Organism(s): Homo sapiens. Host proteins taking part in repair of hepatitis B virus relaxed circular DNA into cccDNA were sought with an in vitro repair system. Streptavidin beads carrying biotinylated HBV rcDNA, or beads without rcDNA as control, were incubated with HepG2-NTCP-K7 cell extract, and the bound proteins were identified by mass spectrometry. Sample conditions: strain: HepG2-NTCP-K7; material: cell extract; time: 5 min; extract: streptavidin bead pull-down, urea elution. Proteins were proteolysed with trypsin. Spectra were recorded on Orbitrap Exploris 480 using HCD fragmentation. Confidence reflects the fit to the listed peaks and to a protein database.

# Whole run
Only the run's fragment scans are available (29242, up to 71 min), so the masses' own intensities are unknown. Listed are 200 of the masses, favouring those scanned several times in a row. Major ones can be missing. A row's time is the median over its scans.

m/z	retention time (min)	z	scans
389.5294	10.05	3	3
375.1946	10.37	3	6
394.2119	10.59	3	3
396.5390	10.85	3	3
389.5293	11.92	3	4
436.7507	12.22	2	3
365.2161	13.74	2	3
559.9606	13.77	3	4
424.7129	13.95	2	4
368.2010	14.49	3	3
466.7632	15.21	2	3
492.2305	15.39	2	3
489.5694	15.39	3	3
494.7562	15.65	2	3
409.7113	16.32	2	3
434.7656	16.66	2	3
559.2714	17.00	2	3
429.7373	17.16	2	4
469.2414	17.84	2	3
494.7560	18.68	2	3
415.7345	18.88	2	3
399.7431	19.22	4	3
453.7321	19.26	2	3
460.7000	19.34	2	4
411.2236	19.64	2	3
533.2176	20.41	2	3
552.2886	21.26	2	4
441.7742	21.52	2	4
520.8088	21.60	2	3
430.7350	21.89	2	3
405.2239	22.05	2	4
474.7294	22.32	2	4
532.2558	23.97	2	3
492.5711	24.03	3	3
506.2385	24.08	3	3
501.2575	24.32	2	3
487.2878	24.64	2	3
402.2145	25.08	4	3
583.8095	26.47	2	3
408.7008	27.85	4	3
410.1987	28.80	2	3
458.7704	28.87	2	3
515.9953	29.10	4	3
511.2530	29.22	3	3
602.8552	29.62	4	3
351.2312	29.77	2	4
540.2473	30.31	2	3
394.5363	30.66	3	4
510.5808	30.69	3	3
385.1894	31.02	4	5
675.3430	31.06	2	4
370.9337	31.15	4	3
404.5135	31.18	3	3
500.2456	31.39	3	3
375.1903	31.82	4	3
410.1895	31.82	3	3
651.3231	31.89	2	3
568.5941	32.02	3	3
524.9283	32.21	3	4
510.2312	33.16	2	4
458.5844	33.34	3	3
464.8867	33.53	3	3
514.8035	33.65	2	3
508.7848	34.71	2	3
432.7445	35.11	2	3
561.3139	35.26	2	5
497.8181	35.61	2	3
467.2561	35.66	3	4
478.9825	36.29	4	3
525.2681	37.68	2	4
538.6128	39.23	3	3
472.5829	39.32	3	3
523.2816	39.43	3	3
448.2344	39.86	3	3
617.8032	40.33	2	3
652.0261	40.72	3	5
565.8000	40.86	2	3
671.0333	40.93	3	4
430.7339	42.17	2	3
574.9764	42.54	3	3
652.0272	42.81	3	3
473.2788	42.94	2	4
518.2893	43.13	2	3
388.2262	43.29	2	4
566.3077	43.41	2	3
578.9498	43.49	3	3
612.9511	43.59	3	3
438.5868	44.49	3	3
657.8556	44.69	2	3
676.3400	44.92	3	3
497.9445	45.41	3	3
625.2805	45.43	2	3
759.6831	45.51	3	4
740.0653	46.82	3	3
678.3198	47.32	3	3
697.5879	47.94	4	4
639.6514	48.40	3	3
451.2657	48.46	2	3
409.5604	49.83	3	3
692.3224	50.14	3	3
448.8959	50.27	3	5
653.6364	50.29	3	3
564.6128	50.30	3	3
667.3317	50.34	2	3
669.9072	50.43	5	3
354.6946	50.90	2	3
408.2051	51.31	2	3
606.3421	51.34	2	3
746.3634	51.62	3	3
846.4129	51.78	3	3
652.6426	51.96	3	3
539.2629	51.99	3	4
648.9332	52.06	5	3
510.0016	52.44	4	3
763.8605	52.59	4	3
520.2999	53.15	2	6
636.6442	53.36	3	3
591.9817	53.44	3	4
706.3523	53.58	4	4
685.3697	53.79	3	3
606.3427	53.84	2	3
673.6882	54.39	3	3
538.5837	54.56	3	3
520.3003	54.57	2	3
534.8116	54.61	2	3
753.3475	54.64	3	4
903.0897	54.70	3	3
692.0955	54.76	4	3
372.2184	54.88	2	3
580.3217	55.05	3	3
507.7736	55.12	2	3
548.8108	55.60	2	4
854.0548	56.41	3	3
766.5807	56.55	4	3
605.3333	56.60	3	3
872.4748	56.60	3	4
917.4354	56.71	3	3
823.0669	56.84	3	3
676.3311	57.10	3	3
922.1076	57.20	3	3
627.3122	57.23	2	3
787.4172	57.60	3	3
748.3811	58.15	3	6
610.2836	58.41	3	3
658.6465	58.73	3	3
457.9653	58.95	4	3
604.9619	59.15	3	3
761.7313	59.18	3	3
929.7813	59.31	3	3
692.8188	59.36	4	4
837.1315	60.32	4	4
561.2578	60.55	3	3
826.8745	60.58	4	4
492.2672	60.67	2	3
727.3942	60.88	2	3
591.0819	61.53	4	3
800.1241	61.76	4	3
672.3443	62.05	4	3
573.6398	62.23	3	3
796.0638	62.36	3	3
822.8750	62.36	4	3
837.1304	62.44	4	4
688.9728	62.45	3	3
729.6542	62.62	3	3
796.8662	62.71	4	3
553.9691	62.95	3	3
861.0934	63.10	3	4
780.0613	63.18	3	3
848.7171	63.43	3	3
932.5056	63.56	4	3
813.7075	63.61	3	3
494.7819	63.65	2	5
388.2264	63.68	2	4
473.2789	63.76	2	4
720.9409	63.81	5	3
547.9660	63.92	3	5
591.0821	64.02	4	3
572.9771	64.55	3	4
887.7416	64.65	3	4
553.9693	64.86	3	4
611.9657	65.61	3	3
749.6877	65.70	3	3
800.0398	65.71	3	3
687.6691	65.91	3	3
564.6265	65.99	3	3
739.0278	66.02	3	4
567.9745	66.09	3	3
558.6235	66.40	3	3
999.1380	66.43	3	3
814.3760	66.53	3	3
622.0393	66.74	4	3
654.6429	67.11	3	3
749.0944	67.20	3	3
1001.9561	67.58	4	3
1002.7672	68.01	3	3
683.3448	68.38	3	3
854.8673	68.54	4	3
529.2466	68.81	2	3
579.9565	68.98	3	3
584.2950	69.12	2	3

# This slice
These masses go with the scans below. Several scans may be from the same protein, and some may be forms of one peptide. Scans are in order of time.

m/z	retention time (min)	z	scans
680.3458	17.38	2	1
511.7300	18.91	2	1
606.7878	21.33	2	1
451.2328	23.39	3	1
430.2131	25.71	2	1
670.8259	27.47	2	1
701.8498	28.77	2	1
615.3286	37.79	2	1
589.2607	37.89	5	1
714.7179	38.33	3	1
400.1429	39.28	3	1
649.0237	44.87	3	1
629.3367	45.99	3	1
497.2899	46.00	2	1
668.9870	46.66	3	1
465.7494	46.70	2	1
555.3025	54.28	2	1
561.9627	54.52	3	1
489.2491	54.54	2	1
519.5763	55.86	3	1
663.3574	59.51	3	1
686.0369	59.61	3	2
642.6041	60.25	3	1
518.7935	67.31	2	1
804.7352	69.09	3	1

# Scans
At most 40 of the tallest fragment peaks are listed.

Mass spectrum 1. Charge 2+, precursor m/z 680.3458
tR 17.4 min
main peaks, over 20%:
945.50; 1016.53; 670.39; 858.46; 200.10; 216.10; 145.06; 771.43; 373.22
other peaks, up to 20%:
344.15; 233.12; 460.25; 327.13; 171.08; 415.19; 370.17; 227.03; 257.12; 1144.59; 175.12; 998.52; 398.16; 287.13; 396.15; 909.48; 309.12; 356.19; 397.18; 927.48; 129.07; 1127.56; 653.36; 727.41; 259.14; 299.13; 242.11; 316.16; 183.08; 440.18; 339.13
Proposed sequence: SGAQASSTPLSPTR
P(correct): 99%
Explained peaks:
129.07,internal-GA
145.06,b2
175.12,y1
200.10,internal-AQ
216.10,b3
257.12,internal-GAQ
259.14,y2-NH3
287.13,internal-QAS
316.16,a4
327.13,b4-NH3
344.15,b4
356.19,y3-NH3
373.22,y3
397.18,b5-H2O
398.16,b5-NH3
415.19,b5
460.25,y4
653.36,y6-NH3
670.39,y6
771.43,y7
858.46,y8
927.48,y9-H2O
945.50,y9
998.52,y10-H2O
1016.53,y10
1127.56,y11-NH3
1144.59,y11

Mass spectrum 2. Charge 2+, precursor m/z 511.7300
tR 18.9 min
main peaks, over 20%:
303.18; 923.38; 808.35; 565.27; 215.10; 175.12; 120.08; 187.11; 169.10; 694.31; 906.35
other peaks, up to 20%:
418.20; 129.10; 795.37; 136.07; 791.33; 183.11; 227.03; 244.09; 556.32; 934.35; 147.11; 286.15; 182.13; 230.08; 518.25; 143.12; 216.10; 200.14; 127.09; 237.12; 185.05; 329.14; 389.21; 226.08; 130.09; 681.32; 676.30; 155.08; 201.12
Proposed sequence: VDNEFDQR
P(correct): 99%
Explained peaks:
120.08,immonium F
175.12,y1
187.11,a2
215.10,b2
216.10,internal-NE-CO
226.08,internal-NE-H2O
230.08,internal-DN
244.09,internal-NE
286.15,y2-NH3
303.18,y2
329.14,b3
418.20,y3
565.27,y4
676.30,y5-H2O
694.31,y5
791.33,y6-NH3
808.35,y6
906.35,y7-NH3
923.38,y7

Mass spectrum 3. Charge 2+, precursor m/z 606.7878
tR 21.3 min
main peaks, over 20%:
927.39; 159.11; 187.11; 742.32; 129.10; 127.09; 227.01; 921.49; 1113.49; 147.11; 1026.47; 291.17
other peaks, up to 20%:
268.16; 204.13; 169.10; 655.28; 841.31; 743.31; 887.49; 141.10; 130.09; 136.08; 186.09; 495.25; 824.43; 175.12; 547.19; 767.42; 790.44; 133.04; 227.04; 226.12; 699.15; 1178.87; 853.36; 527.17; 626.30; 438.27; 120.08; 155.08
Proposed sequence: VSVGQSC[Carbamidomethyl]GFSGK
P(correct): 99%
Explained peaks:
120.08,immonium F
129.10,y1-H2O
130.09,y1-NH3
133.04,immonium C(cam)
147.11,y1
159.11,a2
169.10,b2-H2O
186.09,internal-GQ
187.11,b2
204.13,y2
268.16,b3-H2O
291.17,y3
495.25,y5
655.28,y6
742.32,y7
853.36,y8-NH3
927.39,y9
1026.47,y10
1113.49,y11

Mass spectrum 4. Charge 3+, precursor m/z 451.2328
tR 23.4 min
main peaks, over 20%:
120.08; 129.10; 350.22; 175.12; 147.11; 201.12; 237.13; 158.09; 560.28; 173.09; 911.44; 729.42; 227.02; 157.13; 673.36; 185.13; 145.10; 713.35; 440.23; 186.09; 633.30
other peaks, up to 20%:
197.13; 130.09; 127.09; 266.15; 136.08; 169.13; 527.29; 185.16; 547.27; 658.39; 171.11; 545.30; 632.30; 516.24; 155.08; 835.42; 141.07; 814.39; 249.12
Proposed sequence: NAALAPTSWHQR
P(correct): 99%
Explained peaks:
158.09,a2
175.12,y1
186.09,b2
440.23,y3
713.35,y5
814.39,y6
911.44,y7

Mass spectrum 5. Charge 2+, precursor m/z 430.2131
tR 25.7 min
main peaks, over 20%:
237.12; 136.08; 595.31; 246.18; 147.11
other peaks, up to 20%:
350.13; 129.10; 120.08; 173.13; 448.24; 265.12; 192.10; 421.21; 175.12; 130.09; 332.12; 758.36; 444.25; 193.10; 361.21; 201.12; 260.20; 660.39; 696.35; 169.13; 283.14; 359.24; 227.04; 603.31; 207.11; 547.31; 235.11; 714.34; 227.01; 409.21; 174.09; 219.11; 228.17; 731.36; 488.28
Proposed sequence: TYFSDVK
P(correct): 99%
Explained peaks:
120.08,immonium F
129.10,y1-H2O
130.09,y1-NH3
136.08,immonium Y
147.11,y1
207.11,internal-FS-CO
228.17,y2-H2O
235.11,internal-FS
237.12,a2
246.18,y2
265.12,b2
332.12,internal-FSD-H2O
350.13,internal-FSD
361.21,y3
421.21,prec-H2O(2+)
448.24,y4
595.31,y5
758.36,y6

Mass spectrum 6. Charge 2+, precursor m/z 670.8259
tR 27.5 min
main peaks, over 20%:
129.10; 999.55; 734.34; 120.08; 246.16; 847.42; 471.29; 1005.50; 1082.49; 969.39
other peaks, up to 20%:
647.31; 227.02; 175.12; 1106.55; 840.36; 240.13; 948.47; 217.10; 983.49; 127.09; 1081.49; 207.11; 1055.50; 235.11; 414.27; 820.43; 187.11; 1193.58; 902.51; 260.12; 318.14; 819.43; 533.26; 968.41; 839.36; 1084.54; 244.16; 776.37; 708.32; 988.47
Proposed sequence: FSTGTLSNTADAR
P(correct): 99%
Explained peaks:
120.08,immonium F
175.12,y1
207.11,a2
217.10,b2-H2O
235.11,b2
246.16,y2
260.12,internal-TGT
318.14,b3-H2O
533.26,y5
647.31,y6
734.34,y7
847.42,y8
948.47,y9
988.47,y10-NH3
1005.50,y10
1193.58,y12

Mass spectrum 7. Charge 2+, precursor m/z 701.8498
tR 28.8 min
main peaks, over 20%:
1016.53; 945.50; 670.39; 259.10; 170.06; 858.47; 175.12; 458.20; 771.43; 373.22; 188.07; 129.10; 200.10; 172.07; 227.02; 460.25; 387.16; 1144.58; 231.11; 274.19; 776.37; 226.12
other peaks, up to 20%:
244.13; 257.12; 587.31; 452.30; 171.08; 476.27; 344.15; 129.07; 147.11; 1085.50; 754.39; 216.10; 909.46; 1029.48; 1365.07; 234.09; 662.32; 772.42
Relative to scan 1, this peptide measures about 43.01 Da heavier. The peaks in common include scan 1's y3, y4, y6, y7, y8, y9, y10 and y11. Moved by the same mass: that scan's b2 to 188.07, b3 to 259.10, b4 to 387.16, b5 to 458.20.
Proposed sequence: [Carbamyl]-SGAQASSTPLSPTR
P(correct): 90%
Explained peaks:
129.07,internal-GA
170.06,b2-H2O
175.12,y1
188.07,b2
200.10,internal-AQ
231.11,a3
257.12,internal-GAQ
259.10,b3
373.22,y3
387.16,b4
458.20,b5
460.25,y4
670.39,y6
771.43,y7
858.47,y8
945.50,y9
1016.53,y10
1144.58,y11

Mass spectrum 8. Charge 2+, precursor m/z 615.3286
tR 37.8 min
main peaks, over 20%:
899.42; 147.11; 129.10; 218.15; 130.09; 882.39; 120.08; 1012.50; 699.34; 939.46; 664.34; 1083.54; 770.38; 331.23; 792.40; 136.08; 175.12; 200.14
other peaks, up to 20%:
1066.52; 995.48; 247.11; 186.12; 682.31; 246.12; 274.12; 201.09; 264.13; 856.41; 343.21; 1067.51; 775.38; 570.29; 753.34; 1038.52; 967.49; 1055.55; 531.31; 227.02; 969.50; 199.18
Proposed sequence: [Carbamyl]-RQELEAELAK
P(correct): 65%
Could also be: other, 35%
Explained peaks:
129.10,y1-H2O
130.09,y1-NH3
147.11,y1
200.14,y2-H2O
201.09,internal-EA
218.15,y2
331.23,y3
531.31,y5
682.31,b5-NH3
699.34,b5
753.34,b6-NH3
770.38,b6
882.39,b7-NH3
899.42,b7
995.48,b8-NH3
1012.50,b8
1055.55,a9
1066.52,b9-NH3
1083.54,b9

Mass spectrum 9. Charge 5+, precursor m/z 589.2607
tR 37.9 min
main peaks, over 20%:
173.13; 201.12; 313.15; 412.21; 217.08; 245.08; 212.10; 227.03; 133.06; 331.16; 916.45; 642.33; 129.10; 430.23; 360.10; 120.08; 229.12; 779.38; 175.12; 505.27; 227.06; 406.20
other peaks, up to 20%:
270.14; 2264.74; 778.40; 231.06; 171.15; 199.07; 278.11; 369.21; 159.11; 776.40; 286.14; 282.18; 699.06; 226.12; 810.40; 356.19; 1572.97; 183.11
Proposed sequence: [Carbamyl]-SVTVVEDDEDEDGDDLLHHHHVSGSR
P(correct): 40%
Could also be: other, 60%
Explained peaks:
175.12,y1
212.10,b2-H2O
313.15,b3-H2O
331.16,b3
360.10,internal-EDD
406.20,y4
412.21,b4-H2O
430.23,b4
505.27,y5
642.33,y6
779.38,y7
916.45,y8

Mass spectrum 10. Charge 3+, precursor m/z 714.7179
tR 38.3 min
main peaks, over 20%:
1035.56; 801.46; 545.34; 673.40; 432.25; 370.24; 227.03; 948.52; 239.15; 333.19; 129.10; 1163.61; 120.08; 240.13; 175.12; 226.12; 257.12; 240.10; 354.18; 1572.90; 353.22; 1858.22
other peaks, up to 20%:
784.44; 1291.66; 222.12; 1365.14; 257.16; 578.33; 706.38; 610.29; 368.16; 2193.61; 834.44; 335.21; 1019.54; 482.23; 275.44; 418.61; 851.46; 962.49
Proposed sequence: QKLPQQQQQSFQQLVSAR
P(correct): 99%
Explained peaks:
120.08,b2-H2O(2+)
175.12,y1
226.12,internal-PQ
239.15,b2-H2O
240.13,b2-NH3
257.12,internal-QQ
257.16,b2
333.19,y3
353.22,b3-NH3
354.18,internal-PQQ
370.24,b3
432.25,y4
545.34,y5
578.33,b5-NH3
610.29,internal-PQQQQ
673.40,y6
706.38,b6-NH3
784.44,y7-NH3
801.46,y7
834.44,b7-NH3
851.46,b7
948.52,y8
1035.56,y9
1163.61,y10
1291.66,y11

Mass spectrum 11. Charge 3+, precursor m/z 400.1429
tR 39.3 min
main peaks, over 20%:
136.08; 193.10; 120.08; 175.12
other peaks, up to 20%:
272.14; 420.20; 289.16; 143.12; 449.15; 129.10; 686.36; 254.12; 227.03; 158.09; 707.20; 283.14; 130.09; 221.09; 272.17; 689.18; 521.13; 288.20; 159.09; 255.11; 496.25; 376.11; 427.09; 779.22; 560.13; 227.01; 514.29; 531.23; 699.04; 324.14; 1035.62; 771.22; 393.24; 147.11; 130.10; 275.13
Proposed sequence: GYFDEEMNR + a calcium ion in place of two protons (+37.947 Da) (site open)
P(correct): 90%
Explained peaks:
120.08,immonium F
136.08,immonium Y
158.09,y1-NH3
175.12,y1
193.10,a2
221.09,b2
272.14,y2-NH3
275.13,y4(2+)
289.16,y2
420.20,y3
521.13,b4
531.23,y4-H2O
779.22,b6

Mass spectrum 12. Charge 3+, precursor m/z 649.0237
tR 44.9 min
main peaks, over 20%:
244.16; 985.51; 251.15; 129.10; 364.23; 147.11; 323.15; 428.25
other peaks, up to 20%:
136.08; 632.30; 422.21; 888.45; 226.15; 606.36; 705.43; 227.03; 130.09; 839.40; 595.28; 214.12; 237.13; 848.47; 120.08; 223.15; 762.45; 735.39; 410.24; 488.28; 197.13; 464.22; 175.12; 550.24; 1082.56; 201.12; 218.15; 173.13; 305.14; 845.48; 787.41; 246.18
Proposed sequence: LHIIEVGTPPTGNQPFPK
P(correct): 99%
Explained peaks:
120.08,immonium F
129.10,y1-H2O
130.09,y1-NH3
147.11,y1
223.15,a2
226.15,y2-H2O
244.16,y2
251.15,b2
364.23,b3
488.28,y4
606.36,b5
705.43,b6
762.45,b7
787.41,y7
845.48,b8-H2O
888.45,y8
985.51,y9
1082.56,y10

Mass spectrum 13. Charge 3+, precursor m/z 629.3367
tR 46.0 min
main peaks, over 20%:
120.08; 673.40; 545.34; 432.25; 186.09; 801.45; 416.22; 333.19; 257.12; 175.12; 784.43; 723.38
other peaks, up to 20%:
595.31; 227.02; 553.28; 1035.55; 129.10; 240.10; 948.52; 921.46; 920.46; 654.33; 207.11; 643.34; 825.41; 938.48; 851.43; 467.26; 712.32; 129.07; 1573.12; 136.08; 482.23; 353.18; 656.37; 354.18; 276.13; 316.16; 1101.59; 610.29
Against scan 10, this peptide measures about 256.14 Da lighter. The peaks in common include that scan's y1, y3, y4, y5, y6, y7, y8 and y9. Moved by the same mass: that scan's b7 to 595.31 (b5 here).
Proposed sequence: LPQQQQQSFQQLVSAR
P(correct): 99%
Explained peaks:
120.08,immonium F
175.12,y1
257.12,internal-QQ
276.13,internal-FQ
316.16,y3-NH3
333.19,y3
354.18,internal-PQQ
432.25,y4
467.26,b4
545.34,y5
595.31,b5
610.29,internal-PQQQQ
656.37,y6-NH3
673.40,y6
723.38,b6
784.43,y7-NH3
801.45,y7
851.43,b7
920.46,b8-H2O
921.46,b8-H2O 13C
948.52,y8
1035.55,y9

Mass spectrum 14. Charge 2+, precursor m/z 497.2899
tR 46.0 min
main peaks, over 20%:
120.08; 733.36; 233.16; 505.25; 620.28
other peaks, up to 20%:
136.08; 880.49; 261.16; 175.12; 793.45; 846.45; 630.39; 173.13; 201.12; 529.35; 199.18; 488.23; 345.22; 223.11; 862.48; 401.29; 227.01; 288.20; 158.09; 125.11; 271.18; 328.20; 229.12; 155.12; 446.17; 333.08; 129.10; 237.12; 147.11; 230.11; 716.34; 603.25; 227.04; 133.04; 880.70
Proposed sequence: LSYTQLLR
P(correct): 99%
Explained peaks:
136.08,immonium Y
158.09,y1-NH3
173.13,a2
175.12,y1
201.12,b2
271.18,y2-NH3
288.20,y2
401.29,y3
529.35,y4
630.39,y5
793.45,y6
862.48,y7-H2O
880.49,y7
Apparently also in the isolation window: FLLDC[Carbamidomethyl]GIR/2 at m/z 497.26, with b2 261.16, y3 345.22, y4 505.25, y5 620.28, y6 733.36, y7 846.45

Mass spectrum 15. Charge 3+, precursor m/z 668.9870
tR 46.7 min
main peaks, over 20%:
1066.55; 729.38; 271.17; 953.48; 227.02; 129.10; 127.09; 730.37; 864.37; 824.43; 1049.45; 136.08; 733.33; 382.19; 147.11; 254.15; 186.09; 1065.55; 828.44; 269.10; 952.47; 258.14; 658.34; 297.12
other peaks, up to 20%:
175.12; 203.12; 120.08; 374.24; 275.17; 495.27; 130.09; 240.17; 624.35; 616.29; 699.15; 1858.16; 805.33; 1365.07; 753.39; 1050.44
Proposed sequence: MHLLYAVQGQMDEDVQK
P(correct): 99%
Explained peaks:
129.10,y1-H2O
130.09,y1-NH3
136.08,immonium Y
147.11,y1
258.14,y2-NH3
269.10,b2
275.17,y2
374.24,y3
382.19,b3
495.27,b4
658.34,b5
729.38,b6
733.33,y6
828.44,b7
864.37,y7
1049.45,y9

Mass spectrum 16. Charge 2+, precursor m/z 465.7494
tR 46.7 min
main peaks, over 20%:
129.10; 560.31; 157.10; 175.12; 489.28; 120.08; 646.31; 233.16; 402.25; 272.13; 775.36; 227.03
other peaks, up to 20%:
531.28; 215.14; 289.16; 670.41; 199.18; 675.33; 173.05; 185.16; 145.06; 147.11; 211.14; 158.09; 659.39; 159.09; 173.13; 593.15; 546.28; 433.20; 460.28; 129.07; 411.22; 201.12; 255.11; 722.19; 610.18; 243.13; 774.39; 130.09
Proposed sequence: [Carbamyl]-LVEIDNGK
P(correct): 90%
Explained peaks:
129.10,a1
130.09,y1-NH3
147.11,y1
157.10,b1
433.20,y4
546.28,y5
675.33,y6
774.39,y7

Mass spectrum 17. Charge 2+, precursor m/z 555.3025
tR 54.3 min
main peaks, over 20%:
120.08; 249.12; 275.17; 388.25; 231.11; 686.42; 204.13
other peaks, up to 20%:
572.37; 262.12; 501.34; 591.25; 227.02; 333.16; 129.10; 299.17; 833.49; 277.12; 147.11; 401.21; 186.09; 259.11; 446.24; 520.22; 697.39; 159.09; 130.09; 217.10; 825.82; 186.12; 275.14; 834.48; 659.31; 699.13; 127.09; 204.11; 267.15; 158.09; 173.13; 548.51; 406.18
Proposed sequence: EFFNAIIAGK
P(correct): 99%
Explained peaks:
120.08,immonium F
129.10,y1-H2O
130.09,y1-NH3
147.11,y1
158.09,internal-NA-CO
186.09,internal-NA
186.12,y2-H2O
204.13,y2
249.12,a2
259.11,b2-H2O
262.12,internal-FN
275.17,y3
277.12,b2
299.17,internal-NAI
333.16,internal-FNA
388.25,y4
406.18,b3-H2O
446.24,internal-FNAI
501.34,y5
520.22,b4-H2O
572.37,y6
591.25,b5-H2O
686.42,y7
833.49,y8

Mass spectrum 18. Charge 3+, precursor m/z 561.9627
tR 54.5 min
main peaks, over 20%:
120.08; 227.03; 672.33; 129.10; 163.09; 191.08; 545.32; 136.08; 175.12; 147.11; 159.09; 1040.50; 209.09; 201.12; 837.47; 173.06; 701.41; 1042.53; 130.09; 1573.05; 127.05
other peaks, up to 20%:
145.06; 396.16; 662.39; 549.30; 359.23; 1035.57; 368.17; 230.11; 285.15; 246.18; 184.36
Proposed sequence: GDLSLRPEDGVWALR
P(correct): 90%
Explained peaks:
145.06,a2
159.09,immonium W
173.06,b2
175.12,y1
359.23,y3
545.32,y4
701.41,y6
1040.50,b10
1042.53,y9

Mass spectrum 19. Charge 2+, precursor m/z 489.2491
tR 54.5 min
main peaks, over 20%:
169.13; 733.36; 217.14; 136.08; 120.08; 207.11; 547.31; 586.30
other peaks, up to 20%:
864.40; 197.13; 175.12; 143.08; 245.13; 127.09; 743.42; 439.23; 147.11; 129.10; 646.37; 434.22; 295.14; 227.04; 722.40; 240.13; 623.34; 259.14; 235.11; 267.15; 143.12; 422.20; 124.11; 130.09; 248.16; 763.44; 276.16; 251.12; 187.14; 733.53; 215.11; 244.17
Proposed sequence: LMFFYTR
P(correct): 99%
Explained peaks:
120.08,immonium F
136.08,immonium Y
175.12,y1
217.14,a2
245.13,b2
259.14,y2-NH3
267.15,internal-FF-CO
276.16,y2
295.14,internal-FF
422.20,y3-NH3
439.23,y3
586.30,y4
733.36,y5
864.40,y6

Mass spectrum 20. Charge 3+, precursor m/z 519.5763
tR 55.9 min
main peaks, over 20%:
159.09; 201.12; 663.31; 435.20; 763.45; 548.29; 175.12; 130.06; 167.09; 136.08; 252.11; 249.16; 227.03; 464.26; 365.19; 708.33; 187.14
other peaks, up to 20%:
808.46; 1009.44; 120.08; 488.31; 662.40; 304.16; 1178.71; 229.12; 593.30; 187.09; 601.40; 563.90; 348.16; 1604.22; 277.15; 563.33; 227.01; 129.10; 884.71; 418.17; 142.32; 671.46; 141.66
Proposed sequence: H[Carbamidomethyl]GIVEDWDLMER
P(correct): 45%
Could also be: [Carbamidomethyl]-HGIVEDWDLMER, 25%; other, 30%
Localization is not certain.
Explained peaks, assuming the first:
159.09,immonium W
167.09,a1
175.12,y1
201.12,internal-VE-CO
229.12,internal-VE
252.11,b2
304.16,y2
365.19,b3
418.17,y3-NH3
435.20,y3
464.26,b4
548.29,y4
593.30,b5
663.31,y5
708.33,b6
1009.44,b8

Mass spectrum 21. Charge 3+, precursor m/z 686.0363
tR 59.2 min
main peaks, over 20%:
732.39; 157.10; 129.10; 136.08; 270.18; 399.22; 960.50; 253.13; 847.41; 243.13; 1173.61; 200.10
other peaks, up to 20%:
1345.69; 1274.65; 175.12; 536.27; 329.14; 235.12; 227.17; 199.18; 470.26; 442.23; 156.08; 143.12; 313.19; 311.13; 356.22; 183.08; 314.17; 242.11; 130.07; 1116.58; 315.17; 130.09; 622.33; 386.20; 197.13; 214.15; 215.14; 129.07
Proposed sequence: [Carbamyl]-LLEAQIATGGVIDPVHSHR
P(correct): 90%
Explained peaks:
129.10,a1
157.10,b1
175.12,y1
197.13,internal-PV
200.10,internal-AQ
215.14,internal-LE-CO
243.13,internal-LE
270.18,b2
311.13,internal-EAQ-H2O
313.19,internal-AQI
314.17,internal-LEA
315.17,internal-TGGV
329.14,internal-EAQ
399.22,b3
442.23,internal-LEAQ
470.26,b4
536.27,y4
732.39,y6
847.41,y7
960.50,y8
1116.58,y10
1173.61,y11
1274.65,y12
1345.69,y13

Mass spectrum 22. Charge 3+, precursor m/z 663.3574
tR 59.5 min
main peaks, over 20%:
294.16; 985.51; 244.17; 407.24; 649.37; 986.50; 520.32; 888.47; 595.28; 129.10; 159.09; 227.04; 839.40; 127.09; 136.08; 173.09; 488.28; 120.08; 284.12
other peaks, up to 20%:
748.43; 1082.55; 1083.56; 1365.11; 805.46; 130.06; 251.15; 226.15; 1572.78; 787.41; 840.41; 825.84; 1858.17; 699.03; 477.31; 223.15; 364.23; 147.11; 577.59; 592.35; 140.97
Relative to scan 12, this peptide measures about 43.00 Da heavier. The peaks in common include scan 12's y1, y2, y4, y7, y9 and y10. Shifted by that mass: that scan's b2 to 294.16, b3 to 407.24, b5 to 649.37, b6 to 748.43, b7 to 805.46.
Proposed sequence: [Carbamyl]-LHIIEVGTPPTGNQPFPK
P(correct): 90%
Explained peaks:
120.08,immonium F
129.10,a1
147.11,y1
223.15,internal-HI-CO
226.15,y2-H2O
244.17,y2
251.15,internal-HI
294.16,b2
364.23,internal-HII
407.24,b3
488.28,y4
520.32,b4
595.28,internal-PPTGNQ
649.37,b5
748.43,b6
787.41,y7
805.46,b7
888.47,y8
985.51,y9
1082.55,y10
1083.56,y10 13C

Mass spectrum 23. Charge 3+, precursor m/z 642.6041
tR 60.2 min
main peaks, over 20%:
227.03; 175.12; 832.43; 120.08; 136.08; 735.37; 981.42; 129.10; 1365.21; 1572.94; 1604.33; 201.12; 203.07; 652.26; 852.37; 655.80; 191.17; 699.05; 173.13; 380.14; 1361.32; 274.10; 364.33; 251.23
Proposed sequence: SDNEMC[Carbamidomethyl]ELDPGQFIDR
P(correct): 90%
Explained peaks:
120.08,immonium F
175.12,y1
203.07,b2
735.37,y6
832.43,y7

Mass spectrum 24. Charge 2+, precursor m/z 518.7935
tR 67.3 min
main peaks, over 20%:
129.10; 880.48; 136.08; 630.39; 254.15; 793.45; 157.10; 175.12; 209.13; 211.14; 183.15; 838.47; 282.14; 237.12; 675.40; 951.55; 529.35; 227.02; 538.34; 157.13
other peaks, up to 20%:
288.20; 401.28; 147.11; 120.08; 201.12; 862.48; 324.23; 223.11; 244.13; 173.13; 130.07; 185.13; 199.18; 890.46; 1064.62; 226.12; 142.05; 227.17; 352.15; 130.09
Against scan 14, the neutral mass is about 43.01 Da heavier. Shared peaks include scan 14's y1, y2, y3, y4, y5, y6 and y7. Moved by the same mass: that scan's b2 to 244.13.
Proposed sequence: [Carbamyl]-LSYTQLLR
P(correct): 90%
Explained peaks:
129.10,a1
136.08,immonium Y
157.10,b1
175.12,y1
199.18,internal-LL-CO
226.12,b2-H2O
227.17,internal-LL
244.13,b2
288.20,y2
352.15,internal-SYT
401.28,y3
529.35,y4
630.39,y5
793.45,y6
880.48,y7

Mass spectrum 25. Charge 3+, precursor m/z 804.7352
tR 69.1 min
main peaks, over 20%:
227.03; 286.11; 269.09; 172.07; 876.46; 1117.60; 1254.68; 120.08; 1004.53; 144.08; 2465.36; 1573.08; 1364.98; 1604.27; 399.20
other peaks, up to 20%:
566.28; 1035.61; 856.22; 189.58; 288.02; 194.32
Proposed sequence: [Carbamyl]-QNLFTTWSHHLQQANIQFR
P(correct): 40%
Could also be: other, 60%
Explained peaks:
120.08,immonium F
144.08,a1
172.07,b1
269.09,b2-NH3
286.11,b2
399.20,b3
876.46,y7
1004.53,y8
1117.60,y9
1254.68,y10

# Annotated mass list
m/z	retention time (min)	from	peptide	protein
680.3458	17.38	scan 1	SGAQASSTPLSPTR	LMNA
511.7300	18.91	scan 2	VDNEFDQR	DYNC1H1
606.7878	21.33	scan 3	VSVGQSC[Carbamidomethyl]GFSGK	COBL
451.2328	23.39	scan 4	NAALAPTSWHQR	COBL
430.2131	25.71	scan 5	TYFSDVK	PROX1
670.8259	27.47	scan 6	FSTGTLSNTADAR	COBL
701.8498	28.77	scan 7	[Carbamyl]-SGAQASSTPLSPTR	LMNA
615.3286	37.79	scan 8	[Carbamyl]-RQELEAELAK (uncertain)	PLEC, if the peptide is right
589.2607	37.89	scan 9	[Carbamyl]-SVTVVEDDEDEDGDDLLHHHHVSGSR (only a guess)	a variant or close relative of LMNA, if the peptide is right
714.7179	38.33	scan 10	QKLPQQQQQSFQQLVSAR	PROX1
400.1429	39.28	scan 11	GYFDEEMNR + a calcium ion in place of two protons (+37.947 Da) (site open)	PLEC (or a close relative)
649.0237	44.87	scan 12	LHIIEVGTPPTGNQPFPK	CLTC
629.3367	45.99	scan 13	LPQQQQQSFQQLVSAR	PROX1
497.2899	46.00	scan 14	LSYTQLLR	PLEC
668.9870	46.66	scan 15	MHLLYAVQGQMDEDVQK	RAI14
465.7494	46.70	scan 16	[Carbamyl]-LVEIDNGK	LMNA
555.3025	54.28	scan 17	EFFNAIIAGK	PROX1
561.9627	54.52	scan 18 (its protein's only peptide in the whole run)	GDLSLRPEDGVWALR	TRIM26 (rests on one peptide)
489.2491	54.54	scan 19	LMFFYTR	PROX1
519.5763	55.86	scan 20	H[Carbamidomethyl]GIVEDWDLMER (only a guess)	ACTR3, if the peptide is right
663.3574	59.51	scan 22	[Carbamyl]-LHIIEVGTPPTGNQPFPK	CLTC
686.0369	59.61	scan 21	[Carbamyl]-LLEAQIATGGVIDPVHSHR	PLEC (or a close relative)
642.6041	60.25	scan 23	SDNEMC[Carbamidomethyl]ELDPGQFIDR	PROX1
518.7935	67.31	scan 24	[Carbamyl]-LSYTQLLR	PLEC
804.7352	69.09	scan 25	[Carbamyl]-QNLFTTWSHHLQQANIQFR (only a guess)	DYNC1H1, if the peptide is right

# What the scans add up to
- Scans 1, 7 and 16: 2 peptides of Prelamin-A/C (LMNA, P02545). These scans cover residues 12-25 and 226-233 of its 664 residues. Scan 9 may belong here too.
- Scans 3, 4 and 6: 3 peptides of Protein cordon-bleu (COBL, O75128). These scans cover residues 680-691, 987-998 and 1226-1238 of its 1261 residues.
- Scans 5, 10, 13, 17, 19 and 23: 6 peptides of Prospero homeobox protein 1 (PROX1, Q92786). These scans cover residues 211-228, 295-310, 590-596, 605-611 and 691-700 of its 737 residues.
- Scans 11, 14, 21 and 24: 3 peptides of Plectin (PLEC, Q15149). These scans cover residues 2942-2960, 2970-2978 and 3992-3999 of its 4684 residues. 2 of the peptides could also come from a close relative. Scan 8 may belong here too.